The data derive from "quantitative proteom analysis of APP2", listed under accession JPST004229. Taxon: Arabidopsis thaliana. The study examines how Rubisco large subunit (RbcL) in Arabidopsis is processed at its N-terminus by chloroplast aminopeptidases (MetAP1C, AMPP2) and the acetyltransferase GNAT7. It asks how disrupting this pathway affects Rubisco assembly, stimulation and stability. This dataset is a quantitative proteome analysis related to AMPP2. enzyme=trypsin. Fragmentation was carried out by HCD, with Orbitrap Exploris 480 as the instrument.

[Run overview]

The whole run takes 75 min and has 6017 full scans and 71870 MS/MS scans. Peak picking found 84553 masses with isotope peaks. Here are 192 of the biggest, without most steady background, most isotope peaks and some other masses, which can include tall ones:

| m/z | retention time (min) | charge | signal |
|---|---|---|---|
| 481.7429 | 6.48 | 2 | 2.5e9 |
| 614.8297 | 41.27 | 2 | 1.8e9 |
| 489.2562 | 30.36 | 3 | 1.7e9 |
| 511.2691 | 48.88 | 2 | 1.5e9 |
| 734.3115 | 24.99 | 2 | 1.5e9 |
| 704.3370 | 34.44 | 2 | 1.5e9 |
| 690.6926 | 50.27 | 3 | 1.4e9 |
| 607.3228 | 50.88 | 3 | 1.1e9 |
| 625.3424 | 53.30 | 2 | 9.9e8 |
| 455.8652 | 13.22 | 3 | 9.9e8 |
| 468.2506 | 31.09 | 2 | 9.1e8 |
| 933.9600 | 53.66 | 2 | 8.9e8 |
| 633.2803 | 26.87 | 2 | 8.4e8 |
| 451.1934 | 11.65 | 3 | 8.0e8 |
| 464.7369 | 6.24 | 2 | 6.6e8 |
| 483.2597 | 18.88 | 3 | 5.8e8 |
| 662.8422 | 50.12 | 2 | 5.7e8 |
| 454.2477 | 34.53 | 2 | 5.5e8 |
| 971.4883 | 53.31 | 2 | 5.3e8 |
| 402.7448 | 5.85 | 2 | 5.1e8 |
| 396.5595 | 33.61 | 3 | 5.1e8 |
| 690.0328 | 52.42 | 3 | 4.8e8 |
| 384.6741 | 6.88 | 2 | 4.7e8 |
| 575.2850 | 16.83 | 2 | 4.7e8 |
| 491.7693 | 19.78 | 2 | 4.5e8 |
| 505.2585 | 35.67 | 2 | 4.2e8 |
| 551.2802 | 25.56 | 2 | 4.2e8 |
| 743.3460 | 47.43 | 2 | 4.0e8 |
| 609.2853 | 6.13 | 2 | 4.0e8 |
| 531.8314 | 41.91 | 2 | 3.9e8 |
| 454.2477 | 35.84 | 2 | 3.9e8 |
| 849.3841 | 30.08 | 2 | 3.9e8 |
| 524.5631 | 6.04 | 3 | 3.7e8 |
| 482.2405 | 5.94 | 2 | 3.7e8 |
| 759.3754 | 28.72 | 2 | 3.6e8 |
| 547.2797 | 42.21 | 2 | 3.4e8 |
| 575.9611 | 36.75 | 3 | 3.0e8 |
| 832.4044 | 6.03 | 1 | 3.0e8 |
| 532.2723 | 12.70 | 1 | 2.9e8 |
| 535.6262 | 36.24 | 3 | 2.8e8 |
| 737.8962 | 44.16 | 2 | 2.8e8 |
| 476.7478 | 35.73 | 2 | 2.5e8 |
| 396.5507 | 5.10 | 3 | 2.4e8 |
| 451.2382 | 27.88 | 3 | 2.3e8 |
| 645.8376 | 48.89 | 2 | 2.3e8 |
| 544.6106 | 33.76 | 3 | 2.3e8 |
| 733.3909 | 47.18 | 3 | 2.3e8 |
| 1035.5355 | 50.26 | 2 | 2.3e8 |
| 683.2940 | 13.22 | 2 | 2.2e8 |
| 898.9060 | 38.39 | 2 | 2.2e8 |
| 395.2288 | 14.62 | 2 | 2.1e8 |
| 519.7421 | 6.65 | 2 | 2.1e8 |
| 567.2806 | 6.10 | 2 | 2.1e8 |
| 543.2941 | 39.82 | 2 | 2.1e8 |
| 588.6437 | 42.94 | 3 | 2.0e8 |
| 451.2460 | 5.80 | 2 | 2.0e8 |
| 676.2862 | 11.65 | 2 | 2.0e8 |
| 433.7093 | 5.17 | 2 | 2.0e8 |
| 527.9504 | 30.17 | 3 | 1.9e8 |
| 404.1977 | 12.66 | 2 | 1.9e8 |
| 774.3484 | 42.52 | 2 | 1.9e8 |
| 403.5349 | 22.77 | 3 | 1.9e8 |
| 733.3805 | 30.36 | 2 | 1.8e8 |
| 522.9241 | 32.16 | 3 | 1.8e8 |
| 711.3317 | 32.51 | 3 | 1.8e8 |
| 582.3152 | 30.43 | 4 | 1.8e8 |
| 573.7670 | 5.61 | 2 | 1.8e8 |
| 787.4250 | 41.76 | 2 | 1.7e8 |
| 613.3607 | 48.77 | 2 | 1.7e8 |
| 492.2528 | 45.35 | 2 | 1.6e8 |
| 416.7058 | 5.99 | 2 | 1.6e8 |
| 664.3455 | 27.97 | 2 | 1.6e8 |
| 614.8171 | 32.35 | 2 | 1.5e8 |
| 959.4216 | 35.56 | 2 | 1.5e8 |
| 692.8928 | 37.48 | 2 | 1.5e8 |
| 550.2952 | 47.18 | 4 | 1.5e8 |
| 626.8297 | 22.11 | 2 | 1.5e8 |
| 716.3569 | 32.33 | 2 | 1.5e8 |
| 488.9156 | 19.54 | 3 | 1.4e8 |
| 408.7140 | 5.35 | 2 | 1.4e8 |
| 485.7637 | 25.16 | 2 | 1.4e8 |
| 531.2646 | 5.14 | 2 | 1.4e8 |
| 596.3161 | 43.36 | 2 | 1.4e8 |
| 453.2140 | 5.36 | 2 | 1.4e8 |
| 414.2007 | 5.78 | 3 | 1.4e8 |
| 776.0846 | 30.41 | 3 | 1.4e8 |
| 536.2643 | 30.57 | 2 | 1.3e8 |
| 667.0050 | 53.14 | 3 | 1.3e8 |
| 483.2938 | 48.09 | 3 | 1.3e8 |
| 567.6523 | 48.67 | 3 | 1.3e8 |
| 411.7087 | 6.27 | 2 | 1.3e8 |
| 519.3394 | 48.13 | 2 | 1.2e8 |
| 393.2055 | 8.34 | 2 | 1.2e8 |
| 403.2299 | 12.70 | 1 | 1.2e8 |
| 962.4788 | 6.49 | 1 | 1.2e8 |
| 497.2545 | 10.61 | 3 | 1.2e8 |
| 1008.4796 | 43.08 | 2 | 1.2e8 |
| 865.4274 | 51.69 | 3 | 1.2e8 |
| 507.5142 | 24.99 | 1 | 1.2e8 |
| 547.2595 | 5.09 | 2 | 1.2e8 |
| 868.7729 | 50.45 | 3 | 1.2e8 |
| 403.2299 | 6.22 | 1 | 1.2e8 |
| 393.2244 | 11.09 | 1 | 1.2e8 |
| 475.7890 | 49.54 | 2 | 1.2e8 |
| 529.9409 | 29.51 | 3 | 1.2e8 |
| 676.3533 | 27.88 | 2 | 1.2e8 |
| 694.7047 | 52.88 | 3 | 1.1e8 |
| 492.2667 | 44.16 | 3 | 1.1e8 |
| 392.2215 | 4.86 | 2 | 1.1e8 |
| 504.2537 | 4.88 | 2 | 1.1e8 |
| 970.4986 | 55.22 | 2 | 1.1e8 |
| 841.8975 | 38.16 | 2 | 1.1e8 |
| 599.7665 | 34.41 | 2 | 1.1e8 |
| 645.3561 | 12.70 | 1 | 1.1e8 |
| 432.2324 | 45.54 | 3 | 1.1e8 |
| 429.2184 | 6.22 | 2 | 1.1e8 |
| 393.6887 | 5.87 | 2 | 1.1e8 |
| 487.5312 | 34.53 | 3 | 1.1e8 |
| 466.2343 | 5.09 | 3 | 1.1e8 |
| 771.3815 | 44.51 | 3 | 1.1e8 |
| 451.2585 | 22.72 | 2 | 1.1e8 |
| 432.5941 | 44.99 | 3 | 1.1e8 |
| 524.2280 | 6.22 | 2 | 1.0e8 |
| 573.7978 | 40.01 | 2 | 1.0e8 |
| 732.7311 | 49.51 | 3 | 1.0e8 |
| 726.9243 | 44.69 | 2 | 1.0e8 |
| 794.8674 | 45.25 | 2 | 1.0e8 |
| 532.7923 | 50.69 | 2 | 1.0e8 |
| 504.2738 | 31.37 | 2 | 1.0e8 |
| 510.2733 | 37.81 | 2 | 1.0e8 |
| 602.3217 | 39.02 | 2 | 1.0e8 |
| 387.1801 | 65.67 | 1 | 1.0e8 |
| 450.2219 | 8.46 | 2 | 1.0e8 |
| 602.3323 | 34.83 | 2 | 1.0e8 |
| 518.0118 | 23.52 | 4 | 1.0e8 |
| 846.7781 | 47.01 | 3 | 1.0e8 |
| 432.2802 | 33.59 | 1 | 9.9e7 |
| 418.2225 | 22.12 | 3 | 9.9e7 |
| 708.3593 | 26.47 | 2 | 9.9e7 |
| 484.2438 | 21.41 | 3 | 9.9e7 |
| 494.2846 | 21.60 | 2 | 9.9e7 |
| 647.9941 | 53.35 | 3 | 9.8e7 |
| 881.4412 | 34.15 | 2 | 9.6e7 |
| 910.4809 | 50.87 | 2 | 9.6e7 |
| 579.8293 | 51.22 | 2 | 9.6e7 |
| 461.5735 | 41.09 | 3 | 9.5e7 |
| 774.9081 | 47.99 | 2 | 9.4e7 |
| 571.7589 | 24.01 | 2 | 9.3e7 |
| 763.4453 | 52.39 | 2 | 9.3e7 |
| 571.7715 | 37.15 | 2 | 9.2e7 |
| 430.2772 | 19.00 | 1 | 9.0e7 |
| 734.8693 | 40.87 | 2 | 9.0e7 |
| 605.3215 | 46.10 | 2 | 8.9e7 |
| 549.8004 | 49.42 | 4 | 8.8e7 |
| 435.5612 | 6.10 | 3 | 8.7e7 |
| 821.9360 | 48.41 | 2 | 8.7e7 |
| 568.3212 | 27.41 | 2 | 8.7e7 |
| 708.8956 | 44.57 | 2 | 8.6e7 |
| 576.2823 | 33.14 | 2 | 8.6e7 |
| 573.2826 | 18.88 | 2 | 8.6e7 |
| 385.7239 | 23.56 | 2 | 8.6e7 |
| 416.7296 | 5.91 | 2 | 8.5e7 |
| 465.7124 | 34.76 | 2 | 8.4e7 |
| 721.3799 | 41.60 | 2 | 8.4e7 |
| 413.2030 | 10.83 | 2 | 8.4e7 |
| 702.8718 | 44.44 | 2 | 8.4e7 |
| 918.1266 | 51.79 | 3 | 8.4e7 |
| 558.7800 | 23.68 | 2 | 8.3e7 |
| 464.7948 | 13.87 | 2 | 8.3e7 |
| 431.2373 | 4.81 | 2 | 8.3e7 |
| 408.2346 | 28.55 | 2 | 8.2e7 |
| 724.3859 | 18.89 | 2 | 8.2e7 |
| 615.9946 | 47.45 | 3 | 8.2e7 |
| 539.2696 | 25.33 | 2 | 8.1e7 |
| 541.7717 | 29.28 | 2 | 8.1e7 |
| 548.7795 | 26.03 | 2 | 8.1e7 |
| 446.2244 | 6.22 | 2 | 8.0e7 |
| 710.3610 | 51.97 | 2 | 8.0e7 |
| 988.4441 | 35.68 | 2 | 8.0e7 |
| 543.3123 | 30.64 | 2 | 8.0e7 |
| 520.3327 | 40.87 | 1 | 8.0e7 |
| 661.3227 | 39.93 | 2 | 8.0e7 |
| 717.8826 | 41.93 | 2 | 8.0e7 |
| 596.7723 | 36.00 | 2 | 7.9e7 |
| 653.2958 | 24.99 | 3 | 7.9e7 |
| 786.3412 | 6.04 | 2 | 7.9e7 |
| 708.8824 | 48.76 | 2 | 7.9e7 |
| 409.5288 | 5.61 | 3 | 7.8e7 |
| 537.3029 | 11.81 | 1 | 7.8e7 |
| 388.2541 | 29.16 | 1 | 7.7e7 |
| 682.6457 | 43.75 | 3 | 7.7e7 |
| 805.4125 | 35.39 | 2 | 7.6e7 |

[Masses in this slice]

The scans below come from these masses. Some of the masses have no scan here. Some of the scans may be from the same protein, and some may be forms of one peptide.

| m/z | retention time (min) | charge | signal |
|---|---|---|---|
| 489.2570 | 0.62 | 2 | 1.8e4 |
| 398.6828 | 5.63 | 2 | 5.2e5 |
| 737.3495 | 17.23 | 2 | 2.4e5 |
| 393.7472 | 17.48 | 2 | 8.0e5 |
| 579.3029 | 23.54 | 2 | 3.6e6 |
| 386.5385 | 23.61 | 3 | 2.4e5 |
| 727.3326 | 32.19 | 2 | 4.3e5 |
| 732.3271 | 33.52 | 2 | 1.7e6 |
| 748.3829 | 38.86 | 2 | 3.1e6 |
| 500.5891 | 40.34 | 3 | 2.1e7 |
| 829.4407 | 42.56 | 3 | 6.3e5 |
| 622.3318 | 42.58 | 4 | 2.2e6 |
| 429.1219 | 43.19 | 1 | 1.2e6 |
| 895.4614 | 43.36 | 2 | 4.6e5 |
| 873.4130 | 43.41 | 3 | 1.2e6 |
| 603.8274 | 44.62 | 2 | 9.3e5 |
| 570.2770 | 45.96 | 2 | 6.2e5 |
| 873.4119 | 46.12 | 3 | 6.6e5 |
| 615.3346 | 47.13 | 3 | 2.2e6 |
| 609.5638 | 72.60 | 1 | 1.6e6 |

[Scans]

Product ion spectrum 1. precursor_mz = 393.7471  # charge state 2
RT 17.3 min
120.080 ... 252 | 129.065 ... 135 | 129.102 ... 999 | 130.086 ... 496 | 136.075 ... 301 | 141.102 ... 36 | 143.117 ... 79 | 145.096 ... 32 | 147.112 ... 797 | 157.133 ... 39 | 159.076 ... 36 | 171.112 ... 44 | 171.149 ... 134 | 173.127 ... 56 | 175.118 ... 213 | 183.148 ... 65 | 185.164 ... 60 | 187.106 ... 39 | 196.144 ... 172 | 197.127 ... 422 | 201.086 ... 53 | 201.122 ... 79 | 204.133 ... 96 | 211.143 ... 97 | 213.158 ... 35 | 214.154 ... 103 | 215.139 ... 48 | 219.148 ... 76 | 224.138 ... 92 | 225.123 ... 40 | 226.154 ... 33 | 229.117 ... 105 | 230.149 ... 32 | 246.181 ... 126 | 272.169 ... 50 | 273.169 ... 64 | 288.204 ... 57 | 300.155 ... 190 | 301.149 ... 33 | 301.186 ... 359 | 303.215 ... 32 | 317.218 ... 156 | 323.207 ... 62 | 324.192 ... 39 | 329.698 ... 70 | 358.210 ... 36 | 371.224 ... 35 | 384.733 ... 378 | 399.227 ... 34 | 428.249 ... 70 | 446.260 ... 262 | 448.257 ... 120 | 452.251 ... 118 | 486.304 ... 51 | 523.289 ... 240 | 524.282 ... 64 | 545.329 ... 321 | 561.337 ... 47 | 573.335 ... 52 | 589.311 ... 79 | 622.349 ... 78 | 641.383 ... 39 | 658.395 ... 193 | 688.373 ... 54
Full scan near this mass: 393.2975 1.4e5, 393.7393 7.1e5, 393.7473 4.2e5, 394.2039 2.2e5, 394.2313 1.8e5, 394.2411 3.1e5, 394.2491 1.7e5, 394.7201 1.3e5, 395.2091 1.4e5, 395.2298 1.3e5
Peak labels: 120.080 imm. F; 129.102 y1-H2O; 130.086 y1-NH3; 147.112 y1; 187.106 y2-NH3; 204.133 y2; 226.154 b2; 301.186 y3; 329.698 y6 2+; 358.210 int(PLF); 448.257 y4; 486.304 b4; 561.337 y5; 658.395 y6
Top candidate: KPLFPGK
How sure: 99%

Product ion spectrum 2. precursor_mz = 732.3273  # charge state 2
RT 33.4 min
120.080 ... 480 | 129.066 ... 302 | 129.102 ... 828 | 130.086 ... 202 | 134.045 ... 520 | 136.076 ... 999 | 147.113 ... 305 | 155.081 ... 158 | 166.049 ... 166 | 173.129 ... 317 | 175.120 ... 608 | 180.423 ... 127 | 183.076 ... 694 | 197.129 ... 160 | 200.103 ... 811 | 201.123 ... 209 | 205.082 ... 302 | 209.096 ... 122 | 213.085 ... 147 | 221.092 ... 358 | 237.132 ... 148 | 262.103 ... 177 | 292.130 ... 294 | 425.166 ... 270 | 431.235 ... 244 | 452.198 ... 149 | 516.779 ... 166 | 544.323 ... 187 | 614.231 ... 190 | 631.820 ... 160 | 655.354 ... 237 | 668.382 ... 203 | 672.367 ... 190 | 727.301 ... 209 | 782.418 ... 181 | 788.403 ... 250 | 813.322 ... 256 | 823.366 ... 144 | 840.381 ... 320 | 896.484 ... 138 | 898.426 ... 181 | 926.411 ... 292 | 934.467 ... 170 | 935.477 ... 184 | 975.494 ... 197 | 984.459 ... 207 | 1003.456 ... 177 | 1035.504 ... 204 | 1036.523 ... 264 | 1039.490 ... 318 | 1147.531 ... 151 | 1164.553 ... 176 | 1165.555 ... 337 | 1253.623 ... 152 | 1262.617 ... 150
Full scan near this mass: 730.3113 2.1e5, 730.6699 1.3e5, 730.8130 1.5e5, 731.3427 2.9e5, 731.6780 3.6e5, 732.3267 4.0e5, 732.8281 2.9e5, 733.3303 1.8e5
Peak labels: 134.045 y1; 136.076 imm. Y; 183.076 b2-NH3; 200.103 b2; 205.082 y2; 262.103 y3; 292.130 int(YGA); 425.166 y4; 788.403 y7; 813.322 b7; 926.411 b8; 975.494 b9-CH4SO; 1039.490 b9
Top candidate: AQEEM[Oxidation]AHLLYGAD
How sure: 99%

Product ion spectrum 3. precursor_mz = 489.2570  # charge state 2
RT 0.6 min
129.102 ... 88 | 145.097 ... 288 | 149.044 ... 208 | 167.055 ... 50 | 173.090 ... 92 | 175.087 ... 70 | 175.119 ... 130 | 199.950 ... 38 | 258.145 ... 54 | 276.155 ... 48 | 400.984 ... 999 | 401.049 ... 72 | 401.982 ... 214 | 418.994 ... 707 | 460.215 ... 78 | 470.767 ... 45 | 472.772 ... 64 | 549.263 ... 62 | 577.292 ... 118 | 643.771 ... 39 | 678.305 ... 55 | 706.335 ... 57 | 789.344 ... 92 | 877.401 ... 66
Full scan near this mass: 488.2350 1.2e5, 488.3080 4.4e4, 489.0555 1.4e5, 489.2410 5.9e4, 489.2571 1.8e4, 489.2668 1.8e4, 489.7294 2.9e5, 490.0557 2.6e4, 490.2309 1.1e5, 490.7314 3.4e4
Peak labels: 175.119 y1; 577.292 b5; 706.335 b6
Top candidate: KDYGIEPR
How sure: 70%

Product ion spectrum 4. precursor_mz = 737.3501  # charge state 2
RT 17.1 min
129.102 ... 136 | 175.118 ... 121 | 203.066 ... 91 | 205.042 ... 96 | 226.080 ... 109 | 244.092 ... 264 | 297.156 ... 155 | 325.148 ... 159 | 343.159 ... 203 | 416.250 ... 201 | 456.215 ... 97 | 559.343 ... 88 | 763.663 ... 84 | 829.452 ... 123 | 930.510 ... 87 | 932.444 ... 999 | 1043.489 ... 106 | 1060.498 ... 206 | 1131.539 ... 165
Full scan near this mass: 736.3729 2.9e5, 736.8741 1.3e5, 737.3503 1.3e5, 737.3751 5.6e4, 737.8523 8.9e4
Peak labels: 175.118 y1; 226.080 b2-H2O; 244.092 b2; 297.156 int(AQP); 325.148 b3-H2O; 343.159 b3; 932.444 y9; 1060.498 y10; 1131.539 y11
Top candidate: ENVAQPENSVGSSR
How sure: 90%

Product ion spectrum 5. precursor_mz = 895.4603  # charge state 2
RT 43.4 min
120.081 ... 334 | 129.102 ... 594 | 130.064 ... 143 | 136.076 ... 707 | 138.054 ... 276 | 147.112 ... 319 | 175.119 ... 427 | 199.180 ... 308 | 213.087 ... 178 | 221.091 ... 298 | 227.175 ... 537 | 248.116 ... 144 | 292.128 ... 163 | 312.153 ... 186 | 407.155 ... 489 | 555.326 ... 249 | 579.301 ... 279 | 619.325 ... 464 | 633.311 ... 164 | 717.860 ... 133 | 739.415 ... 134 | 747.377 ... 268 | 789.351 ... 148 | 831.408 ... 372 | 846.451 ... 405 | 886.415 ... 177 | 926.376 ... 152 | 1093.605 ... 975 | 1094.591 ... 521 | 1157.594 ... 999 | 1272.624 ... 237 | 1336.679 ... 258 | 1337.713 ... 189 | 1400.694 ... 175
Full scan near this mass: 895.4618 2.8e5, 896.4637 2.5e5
Peak labels: 136.076 imm. Y; 175.119 y1; 199.180 a2; 213.087 int(DP); 221.091 int(YG); 227.175 b2; 292.128 int(YGA); 312.153 int(PDV); 407.155 int(YGAD); 555.326 y5-CH4SO; 579.301 y10 2+; 619.325 y5; 747.377 y6; 846.451 y7; 1093.605 y10-CH4SO; 1157.594 y10; 1272.624 y11; 1336.679 y13-CH4SO; 1400.694 y13
Top candidate: LLYGADPDVVQPM[Oxidation]TVR
How sure: 98%

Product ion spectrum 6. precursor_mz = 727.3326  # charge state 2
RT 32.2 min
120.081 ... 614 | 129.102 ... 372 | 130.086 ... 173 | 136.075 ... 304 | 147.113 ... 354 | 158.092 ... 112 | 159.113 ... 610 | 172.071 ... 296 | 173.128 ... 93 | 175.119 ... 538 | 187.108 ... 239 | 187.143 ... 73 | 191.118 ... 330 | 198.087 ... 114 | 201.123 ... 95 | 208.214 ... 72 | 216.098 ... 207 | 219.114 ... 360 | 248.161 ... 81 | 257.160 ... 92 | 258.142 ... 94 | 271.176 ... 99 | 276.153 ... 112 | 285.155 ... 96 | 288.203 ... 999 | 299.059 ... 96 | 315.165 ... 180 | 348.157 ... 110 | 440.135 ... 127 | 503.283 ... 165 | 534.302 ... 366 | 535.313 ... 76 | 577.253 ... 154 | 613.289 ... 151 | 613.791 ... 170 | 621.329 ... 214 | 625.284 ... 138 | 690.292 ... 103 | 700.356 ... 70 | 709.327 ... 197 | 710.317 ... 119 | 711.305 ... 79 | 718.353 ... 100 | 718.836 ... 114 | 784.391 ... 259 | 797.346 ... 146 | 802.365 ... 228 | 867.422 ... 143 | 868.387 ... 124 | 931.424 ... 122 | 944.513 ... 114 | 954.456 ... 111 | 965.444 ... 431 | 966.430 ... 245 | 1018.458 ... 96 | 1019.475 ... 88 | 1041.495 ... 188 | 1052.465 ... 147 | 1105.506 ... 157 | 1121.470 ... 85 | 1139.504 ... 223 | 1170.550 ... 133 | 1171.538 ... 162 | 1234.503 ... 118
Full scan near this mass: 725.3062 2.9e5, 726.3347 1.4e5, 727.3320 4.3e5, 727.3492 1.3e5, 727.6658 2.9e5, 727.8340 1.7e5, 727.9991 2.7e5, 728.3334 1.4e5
Peak labels: 129.102 y1-H2O; 130.086 y1-NH3; 136.075 imm. Y; 147.113 y1; 159.113 a2; 187.108 b2; 258.142 y2-H2O; 276.153 y2; 315.165 b3; 577.253 y4; 625.284 y11-H2O 2+; 690.292 int(PAGYWD); 797.346 y6; 868.387 y7; 965.444 y8; 1052.465 y9; 1121.470 y10-H2O; 1139.504 y10
Top candidate: SVQSSPAGYWDEK
How sure: 99%

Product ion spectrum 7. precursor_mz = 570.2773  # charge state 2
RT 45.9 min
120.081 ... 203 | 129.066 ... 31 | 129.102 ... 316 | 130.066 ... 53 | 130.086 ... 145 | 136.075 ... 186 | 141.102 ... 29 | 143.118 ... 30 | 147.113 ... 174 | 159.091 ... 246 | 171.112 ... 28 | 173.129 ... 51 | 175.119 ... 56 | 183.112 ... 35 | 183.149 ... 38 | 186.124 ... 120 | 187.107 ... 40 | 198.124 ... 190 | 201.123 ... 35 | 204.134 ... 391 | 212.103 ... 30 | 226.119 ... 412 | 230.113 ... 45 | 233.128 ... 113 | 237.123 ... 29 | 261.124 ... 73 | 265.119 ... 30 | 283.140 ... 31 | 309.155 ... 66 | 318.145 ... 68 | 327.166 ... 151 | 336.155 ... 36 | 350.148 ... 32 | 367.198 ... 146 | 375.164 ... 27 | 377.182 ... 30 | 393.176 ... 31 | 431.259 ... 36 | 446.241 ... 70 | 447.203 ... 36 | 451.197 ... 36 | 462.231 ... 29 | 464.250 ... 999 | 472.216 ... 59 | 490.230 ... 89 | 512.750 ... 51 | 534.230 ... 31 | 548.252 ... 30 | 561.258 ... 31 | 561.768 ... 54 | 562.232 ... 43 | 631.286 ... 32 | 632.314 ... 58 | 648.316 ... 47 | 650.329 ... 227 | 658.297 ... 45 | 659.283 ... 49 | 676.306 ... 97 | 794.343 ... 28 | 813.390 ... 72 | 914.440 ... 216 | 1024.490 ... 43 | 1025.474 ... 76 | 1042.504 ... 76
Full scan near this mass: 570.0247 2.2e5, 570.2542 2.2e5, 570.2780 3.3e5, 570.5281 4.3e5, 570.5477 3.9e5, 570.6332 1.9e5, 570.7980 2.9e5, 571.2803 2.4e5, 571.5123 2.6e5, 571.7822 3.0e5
Peak labels: 129.102 y1-H2O; 130.086 y1-NH3; 136.075 imm. Y; 147.113 y1; 159.091 imm. W; 186.124 y2-H2O; 187.107 y2-NH3; 198.124 a2; 204.134 y2; 212.103 int(QT-H2O); 226.119 b2; 230.113 int(QT); 233.128 int(PY-CO); 237.123 int(TY-CO); 261.124 int(PY); 265.119 int(TY); 309.155 b3-H2O; 318.145 int(PYG); 327.166 b3; 350.148 int(YW); 367.198 y3; 375.164 int(QTY-H2O); 393.176 int(QTY); 446.241 y4-H2O; 447.203 int(YWP); 451.197 int(TYW); 462.231 a4; 464.250 y4; 472.216 b4-H2O; 490.230 b4; 512.750 y8-H2O 2+; 548.252 int(TYWP); 561.768 prec-NH3 2+; 648.316 a5; 650.329 y5; 658.297 b5-H2O; 659.283 b5-NH3; 676.306 b5; 813.390 y6; 914.440 y7; 1024.490 y8-H2O; 1025.474 y8-NH3; 1042.504 y8
Top candidate: PQTYWPYGK
How sure: 99%

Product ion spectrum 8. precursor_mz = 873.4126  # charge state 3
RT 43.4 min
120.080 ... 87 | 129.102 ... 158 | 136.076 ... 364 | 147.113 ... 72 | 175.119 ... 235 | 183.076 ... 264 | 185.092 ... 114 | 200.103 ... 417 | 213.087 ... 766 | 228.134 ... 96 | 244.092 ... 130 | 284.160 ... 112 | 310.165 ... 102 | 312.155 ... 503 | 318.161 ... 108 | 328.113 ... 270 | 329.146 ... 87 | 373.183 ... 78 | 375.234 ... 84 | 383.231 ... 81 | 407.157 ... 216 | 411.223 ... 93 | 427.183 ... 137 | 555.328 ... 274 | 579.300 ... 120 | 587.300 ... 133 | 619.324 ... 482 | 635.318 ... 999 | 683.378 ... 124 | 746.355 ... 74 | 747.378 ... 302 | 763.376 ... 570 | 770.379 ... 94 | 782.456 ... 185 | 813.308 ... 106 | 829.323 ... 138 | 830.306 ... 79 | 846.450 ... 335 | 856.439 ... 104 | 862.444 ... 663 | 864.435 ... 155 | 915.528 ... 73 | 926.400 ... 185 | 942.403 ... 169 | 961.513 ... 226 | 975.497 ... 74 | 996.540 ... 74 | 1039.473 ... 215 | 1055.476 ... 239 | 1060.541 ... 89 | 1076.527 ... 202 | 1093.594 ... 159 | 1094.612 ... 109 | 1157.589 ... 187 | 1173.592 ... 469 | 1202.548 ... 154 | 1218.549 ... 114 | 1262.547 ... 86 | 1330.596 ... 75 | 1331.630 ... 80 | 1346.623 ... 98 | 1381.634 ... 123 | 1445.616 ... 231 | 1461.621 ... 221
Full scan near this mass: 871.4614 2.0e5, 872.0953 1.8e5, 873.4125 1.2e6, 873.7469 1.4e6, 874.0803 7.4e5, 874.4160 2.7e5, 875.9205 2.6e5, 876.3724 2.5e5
Against scan 2, the neutral mass is about 1154.58 Da heavier. The peaks in common include scan 2's b2, b7, b8 and b9.
Peak labels: 136.076 imm. Y; 175.119 y1; 183.076 b2-NH3; 185.092 int(DP-CO); 200.103 b2; 213.087 int(DP); 228.134 int(VQ); 244.092 int(GAD); 312.155 int(PDV); 318.161 y5 2+; 328.113 int(DPD); 329.146 b3; 373.183 y6-H2O 2+; 375.234 y3; 407.157 b7 2+; 411.223 int(PDVV); 427.183 int(DPDV); 587.300 y10 2+; 635.318 y5; 746.355 y6-NH3; 763.376 y6; 813.308 b7; 862.444 y7; 926.400 b8; 961.513 y8; 1039.473 b9; 1076.527 y9; 1173.592 y10; 1202.548 b10; 1330.596 b12; 1381.634 b13-CH4SO; 1445.616 b13
Top candidate: AQEEM[Oxidation]AHLLYGADPDVVQPM[Dioxidation]TVR
How sure: 85%

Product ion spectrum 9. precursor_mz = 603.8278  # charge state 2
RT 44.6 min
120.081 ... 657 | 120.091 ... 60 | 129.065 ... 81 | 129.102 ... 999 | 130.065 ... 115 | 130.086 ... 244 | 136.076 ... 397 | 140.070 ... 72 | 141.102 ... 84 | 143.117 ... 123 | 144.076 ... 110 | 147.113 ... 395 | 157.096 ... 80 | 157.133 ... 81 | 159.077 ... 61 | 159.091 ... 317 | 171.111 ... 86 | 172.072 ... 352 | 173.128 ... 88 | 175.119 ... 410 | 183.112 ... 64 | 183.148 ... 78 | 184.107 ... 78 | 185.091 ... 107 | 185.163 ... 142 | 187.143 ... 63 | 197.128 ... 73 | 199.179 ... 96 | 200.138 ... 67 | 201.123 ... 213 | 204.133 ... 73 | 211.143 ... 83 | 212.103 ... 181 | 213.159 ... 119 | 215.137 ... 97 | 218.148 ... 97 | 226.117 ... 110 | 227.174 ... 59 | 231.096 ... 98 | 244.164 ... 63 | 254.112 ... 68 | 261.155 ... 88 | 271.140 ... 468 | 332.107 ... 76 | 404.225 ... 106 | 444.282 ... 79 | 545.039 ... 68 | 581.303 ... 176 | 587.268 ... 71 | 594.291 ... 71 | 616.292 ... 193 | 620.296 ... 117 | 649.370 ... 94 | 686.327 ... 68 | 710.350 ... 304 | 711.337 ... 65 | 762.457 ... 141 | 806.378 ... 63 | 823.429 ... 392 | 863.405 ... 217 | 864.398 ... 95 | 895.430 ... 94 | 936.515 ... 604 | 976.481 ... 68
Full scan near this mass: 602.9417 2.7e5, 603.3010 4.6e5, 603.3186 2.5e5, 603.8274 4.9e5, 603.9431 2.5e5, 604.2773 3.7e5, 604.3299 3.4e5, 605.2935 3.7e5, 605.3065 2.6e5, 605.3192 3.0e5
Peak labels: 120.081 imm. F; 144.076 a2; 172.072 b2; 175.119 y1; 254.112 b3-NH3; 271.140 b3; 581.303 y5; 710.350 y6; 823.429 y7; 936.515 y8
Top candidate: NGVLLESFATR
How sure: 99%

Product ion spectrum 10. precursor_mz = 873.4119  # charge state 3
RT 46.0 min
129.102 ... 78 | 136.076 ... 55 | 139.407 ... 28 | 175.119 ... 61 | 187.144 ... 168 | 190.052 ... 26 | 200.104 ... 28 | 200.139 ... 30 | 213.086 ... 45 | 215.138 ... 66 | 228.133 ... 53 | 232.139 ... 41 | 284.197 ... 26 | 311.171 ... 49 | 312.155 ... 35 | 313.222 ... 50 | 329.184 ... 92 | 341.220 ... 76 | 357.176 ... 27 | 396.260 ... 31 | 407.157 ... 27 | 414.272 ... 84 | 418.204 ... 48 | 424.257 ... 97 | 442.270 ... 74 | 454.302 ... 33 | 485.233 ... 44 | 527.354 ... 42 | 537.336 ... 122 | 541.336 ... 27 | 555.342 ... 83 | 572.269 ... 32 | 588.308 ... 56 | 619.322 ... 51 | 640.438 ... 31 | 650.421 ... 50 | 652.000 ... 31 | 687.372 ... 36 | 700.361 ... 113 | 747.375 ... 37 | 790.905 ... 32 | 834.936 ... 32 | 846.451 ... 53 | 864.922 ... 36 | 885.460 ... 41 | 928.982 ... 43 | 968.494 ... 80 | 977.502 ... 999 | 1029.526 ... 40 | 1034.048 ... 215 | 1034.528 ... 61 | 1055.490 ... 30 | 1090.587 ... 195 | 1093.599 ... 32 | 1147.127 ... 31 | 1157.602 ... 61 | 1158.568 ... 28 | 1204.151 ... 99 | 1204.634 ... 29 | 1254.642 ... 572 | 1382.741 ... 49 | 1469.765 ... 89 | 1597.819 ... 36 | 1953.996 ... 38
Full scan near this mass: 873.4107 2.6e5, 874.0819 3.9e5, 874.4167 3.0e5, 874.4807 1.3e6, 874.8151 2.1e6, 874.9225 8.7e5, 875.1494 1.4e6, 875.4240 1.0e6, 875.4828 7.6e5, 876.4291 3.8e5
Peak labels: 136.076 imm. Y; 175.119 y1; 200.104 b2; 619.322 y5; 747.375 y6; 846.451 y7; 1055.490 b9; 1093.599 y10-CH4SO; 1157.602 y10
Top candidate: AQEEM[Dioxidation]AHLLYGADPDVVQPM[Oxidation]TVR
How sure: 35%

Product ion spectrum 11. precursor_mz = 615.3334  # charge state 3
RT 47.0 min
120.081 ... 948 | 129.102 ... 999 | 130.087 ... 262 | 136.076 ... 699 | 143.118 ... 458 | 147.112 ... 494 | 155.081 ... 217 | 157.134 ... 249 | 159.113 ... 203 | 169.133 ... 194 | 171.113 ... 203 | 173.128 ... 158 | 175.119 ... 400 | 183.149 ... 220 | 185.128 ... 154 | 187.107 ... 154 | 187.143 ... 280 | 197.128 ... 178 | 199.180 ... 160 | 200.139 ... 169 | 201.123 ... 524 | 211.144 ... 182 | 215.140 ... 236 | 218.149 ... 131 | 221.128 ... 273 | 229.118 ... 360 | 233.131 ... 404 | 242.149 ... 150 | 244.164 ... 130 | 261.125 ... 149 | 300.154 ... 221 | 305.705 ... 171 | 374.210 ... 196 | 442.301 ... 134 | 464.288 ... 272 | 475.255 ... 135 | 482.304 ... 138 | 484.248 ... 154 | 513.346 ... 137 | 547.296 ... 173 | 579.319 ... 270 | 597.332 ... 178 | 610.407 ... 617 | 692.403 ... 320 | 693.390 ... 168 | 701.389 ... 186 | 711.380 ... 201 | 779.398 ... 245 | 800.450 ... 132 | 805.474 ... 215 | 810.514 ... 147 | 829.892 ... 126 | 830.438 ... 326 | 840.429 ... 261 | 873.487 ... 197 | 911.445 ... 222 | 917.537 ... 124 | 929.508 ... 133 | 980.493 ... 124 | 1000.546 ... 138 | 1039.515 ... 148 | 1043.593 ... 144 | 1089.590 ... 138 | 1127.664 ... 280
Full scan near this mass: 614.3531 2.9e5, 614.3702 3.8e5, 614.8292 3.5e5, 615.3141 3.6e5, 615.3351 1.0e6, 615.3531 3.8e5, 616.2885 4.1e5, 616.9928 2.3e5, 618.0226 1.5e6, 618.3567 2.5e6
Peak labels: 120.081 imm. F; 129.102 y1-H2O; 130.087 y1-NH3; 147.112 y1; 159.113 y3 2+; 200.139 y2-H2O; 201.123 y2-NH3; 218.149 y2; 464.288 y4; 484.248 b5; 579.319 y5; 597.332 b6; 692.403 y6; 711.380 b7; 805.474 y7; 840.429 b8; 911.445 b9; 1039.515 b10
Top candidate: KPGSNLNEAQIIDFVAK
How sure: 99%
Probably mixed in: M[Oxidation]IITLQPGYSIPPLRK/3 at m/z 615.02, with 261.125 b2; 374.210 b3; 475.255 b4; 513.346 y4; 810.514 y7

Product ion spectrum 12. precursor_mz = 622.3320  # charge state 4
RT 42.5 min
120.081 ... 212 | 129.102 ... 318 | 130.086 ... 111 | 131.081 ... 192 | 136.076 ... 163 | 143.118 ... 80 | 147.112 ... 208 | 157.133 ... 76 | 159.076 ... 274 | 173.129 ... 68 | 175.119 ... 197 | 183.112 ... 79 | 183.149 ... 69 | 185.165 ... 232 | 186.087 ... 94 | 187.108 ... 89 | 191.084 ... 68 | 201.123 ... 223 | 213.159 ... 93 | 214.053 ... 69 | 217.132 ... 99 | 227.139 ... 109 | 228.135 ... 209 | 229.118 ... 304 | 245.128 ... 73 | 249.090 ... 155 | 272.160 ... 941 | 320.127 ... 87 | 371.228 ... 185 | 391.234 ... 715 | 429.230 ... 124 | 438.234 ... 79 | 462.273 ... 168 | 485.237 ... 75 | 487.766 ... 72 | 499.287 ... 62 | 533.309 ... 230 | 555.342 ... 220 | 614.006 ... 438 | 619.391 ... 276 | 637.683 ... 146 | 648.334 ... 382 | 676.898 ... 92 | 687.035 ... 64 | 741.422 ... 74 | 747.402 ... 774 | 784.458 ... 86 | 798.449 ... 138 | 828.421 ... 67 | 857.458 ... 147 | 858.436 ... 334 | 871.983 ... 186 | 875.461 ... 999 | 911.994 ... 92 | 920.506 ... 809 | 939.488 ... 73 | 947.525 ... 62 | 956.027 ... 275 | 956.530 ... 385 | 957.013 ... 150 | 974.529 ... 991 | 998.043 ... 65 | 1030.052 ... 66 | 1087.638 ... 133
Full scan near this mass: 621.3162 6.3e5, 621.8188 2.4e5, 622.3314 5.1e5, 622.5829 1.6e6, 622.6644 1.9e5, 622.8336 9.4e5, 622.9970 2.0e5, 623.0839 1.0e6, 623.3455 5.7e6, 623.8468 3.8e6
Peak labels: 120.081 imm. F; 175.119 y1; 201.123 a2; 229.118 b2; 272.160 int(VTA); 320.127 int(TM[Oxidation]A); 371.228 int(VTAV); 429.230 b4; 555.342 y10 2+; 614.006 y16 3+; 619.391 y11 2+; 637.683 y17 3+; 676.898 y12 2+; 741.422 y13 2+; 798.449 y14 2+; 871.983 y15 2+; 911.994 y16-NH3 2+; 920.506 y16 2+; 947.525 y17-NH3 2+; 956.027 y17 2+; 956.530 y17 2+ iso1
Top candidate: IDVTM[Oxidation]APFNEDKPTRPLVTAVR
How sure: 99%

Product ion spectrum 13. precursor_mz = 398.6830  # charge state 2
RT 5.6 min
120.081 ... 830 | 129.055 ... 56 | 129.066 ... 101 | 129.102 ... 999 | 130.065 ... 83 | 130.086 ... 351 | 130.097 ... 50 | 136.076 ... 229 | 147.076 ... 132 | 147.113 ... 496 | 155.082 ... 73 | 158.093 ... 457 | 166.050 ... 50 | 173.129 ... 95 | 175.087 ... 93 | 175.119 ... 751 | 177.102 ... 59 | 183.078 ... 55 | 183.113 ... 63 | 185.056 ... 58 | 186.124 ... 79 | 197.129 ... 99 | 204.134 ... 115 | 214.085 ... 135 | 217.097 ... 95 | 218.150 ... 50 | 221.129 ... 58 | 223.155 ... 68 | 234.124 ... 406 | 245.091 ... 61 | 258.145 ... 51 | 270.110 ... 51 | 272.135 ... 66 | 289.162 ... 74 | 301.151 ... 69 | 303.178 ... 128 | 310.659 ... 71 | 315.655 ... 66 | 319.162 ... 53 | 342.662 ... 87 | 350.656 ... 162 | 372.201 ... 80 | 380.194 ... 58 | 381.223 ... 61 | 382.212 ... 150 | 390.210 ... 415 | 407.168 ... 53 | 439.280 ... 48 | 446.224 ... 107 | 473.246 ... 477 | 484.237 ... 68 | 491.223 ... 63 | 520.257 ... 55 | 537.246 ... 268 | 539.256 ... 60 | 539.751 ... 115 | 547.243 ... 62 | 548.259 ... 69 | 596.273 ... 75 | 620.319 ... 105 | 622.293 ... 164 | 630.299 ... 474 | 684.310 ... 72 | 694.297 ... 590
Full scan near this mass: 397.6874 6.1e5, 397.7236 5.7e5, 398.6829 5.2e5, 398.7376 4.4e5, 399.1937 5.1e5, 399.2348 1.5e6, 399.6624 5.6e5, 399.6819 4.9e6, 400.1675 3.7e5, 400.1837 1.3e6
Peak labels: 120.081 imm. F; 147.076 a2; 158.093 y1-NH3; 175.119 y1; 214.085 b3-H2O; 303.178 y2; 622.293 y5
Top candidate: SSGFDQR
How sure: 85%

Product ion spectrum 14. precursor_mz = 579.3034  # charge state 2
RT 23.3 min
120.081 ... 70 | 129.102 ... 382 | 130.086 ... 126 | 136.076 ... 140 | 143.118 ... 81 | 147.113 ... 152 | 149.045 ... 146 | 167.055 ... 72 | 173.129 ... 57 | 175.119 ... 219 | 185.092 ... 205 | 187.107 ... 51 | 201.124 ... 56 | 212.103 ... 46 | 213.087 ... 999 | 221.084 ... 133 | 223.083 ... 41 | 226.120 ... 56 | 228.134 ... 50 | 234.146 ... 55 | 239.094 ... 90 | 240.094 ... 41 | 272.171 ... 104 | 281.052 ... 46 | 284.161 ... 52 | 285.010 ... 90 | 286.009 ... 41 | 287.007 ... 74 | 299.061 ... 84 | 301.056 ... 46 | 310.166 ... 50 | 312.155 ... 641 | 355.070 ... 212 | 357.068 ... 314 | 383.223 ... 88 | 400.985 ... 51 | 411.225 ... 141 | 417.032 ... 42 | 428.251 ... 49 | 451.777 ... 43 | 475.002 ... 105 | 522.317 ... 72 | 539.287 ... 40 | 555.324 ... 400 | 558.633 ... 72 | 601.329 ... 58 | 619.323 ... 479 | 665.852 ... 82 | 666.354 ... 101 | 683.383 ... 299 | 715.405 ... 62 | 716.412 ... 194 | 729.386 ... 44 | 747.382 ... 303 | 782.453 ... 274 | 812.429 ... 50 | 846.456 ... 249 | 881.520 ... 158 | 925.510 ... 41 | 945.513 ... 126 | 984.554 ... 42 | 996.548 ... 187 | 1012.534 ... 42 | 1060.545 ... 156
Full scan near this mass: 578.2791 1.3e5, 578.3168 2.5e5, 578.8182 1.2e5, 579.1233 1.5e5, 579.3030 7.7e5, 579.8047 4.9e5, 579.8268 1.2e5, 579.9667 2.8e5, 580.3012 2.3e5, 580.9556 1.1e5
Against scan 5, this peptide measures about 632.31 Da lighter. Shared peaks include scan 5's y1, y5, y6 and y7.
Peak labels: 173.129 int(TV-CO); 175.119 y1; 185.092 a2; 201.124 int(TV); 213.087 b2; 226.120 int(QP); 228.134 int(VQ); 284.161 a3; 310.166 y5 2+; 312.155 b3; 411.225 b4; 539.287 b5; 555.324 y5-CH4SO; 619.323 y5; 683.383 y6-CH4SO; 747.382 y6; 782.453 y7-CH4SO; 846.456 y7; 881.520 y8-CH4SO; 945.513 y8; 996.548 y9-CH4SO; 1060.545 y9
Top candidate: PDVVQPM[Oxidation]TVR
How sure: 98%

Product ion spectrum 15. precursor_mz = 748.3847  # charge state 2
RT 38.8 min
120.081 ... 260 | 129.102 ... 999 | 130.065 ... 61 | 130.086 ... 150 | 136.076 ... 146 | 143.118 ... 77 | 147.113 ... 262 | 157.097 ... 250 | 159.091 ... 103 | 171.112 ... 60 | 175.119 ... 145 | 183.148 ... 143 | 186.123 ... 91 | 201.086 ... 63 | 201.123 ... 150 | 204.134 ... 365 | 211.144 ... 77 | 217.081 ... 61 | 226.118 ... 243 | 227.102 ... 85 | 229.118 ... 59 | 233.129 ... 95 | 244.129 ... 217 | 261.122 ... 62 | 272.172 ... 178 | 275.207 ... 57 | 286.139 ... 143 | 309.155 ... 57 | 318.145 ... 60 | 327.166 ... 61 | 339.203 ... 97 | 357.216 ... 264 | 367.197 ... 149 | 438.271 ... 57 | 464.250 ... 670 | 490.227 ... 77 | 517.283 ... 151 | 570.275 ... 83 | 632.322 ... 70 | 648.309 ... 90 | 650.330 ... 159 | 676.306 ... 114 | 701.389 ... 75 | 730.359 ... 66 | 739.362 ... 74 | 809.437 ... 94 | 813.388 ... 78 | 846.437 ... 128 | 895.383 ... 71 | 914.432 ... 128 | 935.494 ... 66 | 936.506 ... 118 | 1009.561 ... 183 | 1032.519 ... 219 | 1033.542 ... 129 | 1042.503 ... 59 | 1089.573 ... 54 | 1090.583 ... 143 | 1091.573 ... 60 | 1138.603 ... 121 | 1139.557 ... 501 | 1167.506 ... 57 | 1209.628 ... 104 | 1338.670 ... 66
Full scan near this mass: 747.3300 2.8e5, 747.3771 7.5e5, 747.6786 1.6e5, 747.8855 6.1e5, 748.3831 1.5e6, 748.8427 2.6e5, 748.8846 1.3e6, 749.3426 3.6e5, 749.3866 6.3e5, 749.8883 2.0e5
Relative to scan 7, the neutral mass is about 356.21 Da heavier. The peaks in common include scan 7's y1, y2, y3, y4, y5, y6, y7 and y8. Shifted by that mass: that scan's b4 to 846.437 (b7 here), b5 to 1032.519 (b8 here).
Peak labels: 129.102 y1-H2O; 130.086 y1-NH3; 136.076 imm. Y; 147.113 y1; 159.091 imm. W; 183.148 int(LP-CO); 186.123 y2-H2O; 201.123 int(DL-CO); 204.134 y2; 211.144 int(LP); 226.118 b2-H2O; 227.102 b2-NH3; 229.118 int(DL); 233.129 int(PY-CO); 244.129 b2; 261.122 int(PY); 309.155 int(PQT-H2O); 318.145 int(PYG); 327.166 int(PQT); 339.203 b3-H2O; 357.216 b3; 367.197 y3; 464.250 y4; 490.227 int(PQTY); 570.275 y9 2+; 650.330 y5; 676.306 int(PQTYW); 813.388 y6; 846.437 b7; 914.432 y7; 1032.519 b8; 1042.503 y8; 1139.557 y9
Top candidate: KDLPQTYWPYGK
How sure: 99%

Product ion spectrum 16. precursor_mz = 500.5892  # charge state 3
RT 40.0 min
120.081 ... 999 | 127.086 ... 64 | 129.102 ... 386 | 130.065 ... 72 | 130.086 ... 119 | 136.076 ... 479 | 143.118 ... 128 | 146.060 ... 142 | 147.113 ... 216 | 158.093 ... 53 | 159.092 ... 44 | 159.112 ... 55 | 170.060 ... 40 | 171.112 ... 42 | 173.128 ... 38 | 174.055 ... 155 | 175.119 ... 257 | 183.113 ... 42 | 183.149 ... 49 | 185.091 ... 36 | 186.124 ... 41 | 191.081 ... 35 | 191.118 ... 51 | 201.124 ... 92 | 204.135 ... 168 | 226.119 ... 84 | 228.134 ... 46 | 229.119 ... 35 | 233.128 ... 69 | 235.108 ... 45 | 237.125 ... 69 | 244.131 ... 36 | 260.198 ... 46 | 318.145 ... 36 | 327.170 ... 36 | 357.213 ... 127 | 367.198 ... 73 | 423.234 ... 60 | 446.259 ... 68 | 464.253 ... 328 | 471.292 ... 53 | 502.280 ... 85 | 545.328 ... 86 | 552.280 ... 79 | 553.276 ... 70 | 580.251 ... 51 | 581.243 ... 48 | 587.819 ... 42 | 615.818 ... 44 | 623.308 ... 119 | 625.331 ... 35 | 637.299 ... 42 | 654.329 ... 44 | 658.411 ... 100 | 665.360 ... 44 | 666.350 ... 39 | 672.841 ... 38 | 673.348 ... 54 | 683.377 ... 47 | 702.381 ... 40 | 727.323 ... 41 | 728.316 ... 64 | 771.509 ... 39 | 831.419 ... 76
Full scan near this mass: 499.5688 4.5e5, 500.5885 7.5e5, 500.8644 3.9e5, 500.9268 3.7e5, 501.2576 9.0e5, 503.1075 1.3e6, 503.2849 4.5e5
Compared with scan 15, the neutral mass is about 3.99 Da heavier. Recurring here: scan 15's b2, b3, y1, y2, y3 and y4. Moved by the same mass: that scan's y5 to 654.329.
Peak labels: 129.102 y1-H2O; 130.086 y1-NH3; 136.076 imm. Y; 147.113 y1; 159.092 imm. W; 186.124 y2-H2O; 204.135 y2; 226.119 b2-H2O; 244.131 b2; 318.145 int(PYG); 327.170 int(PQT); 357.213 b3; 367.198 y3; 464.253 y4; 637.299 y5-NH3; 654.329 y5; 665.360 b6-H2O; 666.350 b6-NH3; 683.377 b6
Top candidate: KDLPQTYW[Trp->Kynurenin]PYGK
How sure: 90%

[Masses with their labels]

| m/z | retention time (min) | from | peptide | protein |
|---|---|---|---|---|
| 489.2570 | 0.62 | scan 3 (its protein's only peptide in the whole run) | KDYGIEPR (uncertain) | hypothetical protein (A0A7G2FBF4), if the peptide is right (rests on one peptide) |
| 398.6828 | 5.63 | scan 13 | SSGFDQR | ATP:AMP phosphotransferase (A0A7G2FIH1) |
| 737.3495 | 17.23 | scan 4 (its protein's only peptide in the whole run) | ENVAQPENSVGSSR | Signal transducer, putative (DUF3550/UPF0682) (Q94BN1) (rests on one peptide) |
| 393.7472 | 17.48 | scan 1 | KPLFPGK | ATP:AMP phosphotransferase (A0A7G2FIH1) (or a close relative) |
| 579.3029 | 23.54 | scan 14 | PDVVQPM[Oxidation]TVR | ESM1 |
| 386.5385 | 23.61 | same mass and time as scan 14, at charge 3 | PDVVQPM[Oxidation]TVR | ESM1 |
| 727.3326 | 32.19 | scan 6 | SVQSSPAGYWDEK | LECRK41 |
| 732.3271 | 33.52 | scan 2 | AQEEM[Oxidation]AHLLYGAD | ESM1 |
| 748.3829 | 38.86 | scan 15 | KDLPQTYWPYGK | ESM1 |
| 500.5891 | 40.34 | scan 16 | KDLPQTYW[Trp->Kynurenin]PYGK | ESM1 |
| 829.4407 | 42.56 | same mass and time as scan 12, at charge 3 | IDVTM[Oxidation]APFNEDKPTRPLVTAVR | LECRK41 |
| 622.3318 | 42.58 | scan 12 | IDVTM[Oxidation]APFNEDKPTRPLVTAVR | LECRK41 |
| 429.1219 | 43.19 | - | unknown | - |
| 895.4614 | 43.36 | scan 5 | LLYGADPDVVQPM[Oxidation]TVR | ESM1 |
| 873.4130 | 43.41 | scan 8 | AQEEM[Oxidation]AHLLYGADPDVVQPM[Dioxidation]TVR | ESM1 |
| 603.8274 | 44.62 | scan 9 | NGVLLESFATR | At1g07700 |
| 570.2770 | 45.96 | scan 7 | PQTYWPYGK | ESM1 |
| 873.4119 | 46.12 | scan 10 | AQEEM[Dioxidation]AHLLYGADPDVVQPM[Oxidation]TVR (only a guess) | ESM1, if the peptide is right |
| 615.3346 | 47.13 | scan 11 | KPGSNLNEAQIIDFVAK | ATP:AMP phosphotransferase (A0A7G2FIH1) |
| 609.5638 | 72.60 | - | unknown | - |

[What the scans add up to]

- Scans 1, 11 and 13: 3 peptides of ATP:AMP phosphotransferase (AT9943_LOCUS22941, A0A7G2FIH1). These scans cover residues 1452-1458, 1942-1958 and 2489-2495 of its 2539 residues. 1 of the peptides could also come from a close relative.
- Scans 2, 5, 7, 8, 14, 15 and 16: 6 peptides of GDSL esterase/lipase ESM1 (ESM1, Q9LJG3). These scans cover residues 57-68 and 332-354 of its 392 residues. Scan 10 may belong here too.
- Scans 6 and 12: 2 peptides of L-type lectin-domain containing receptor kinase IV.1 (LECRK41, O80939). These scans cover residues 169-181 and 208-229 of its 675 residues.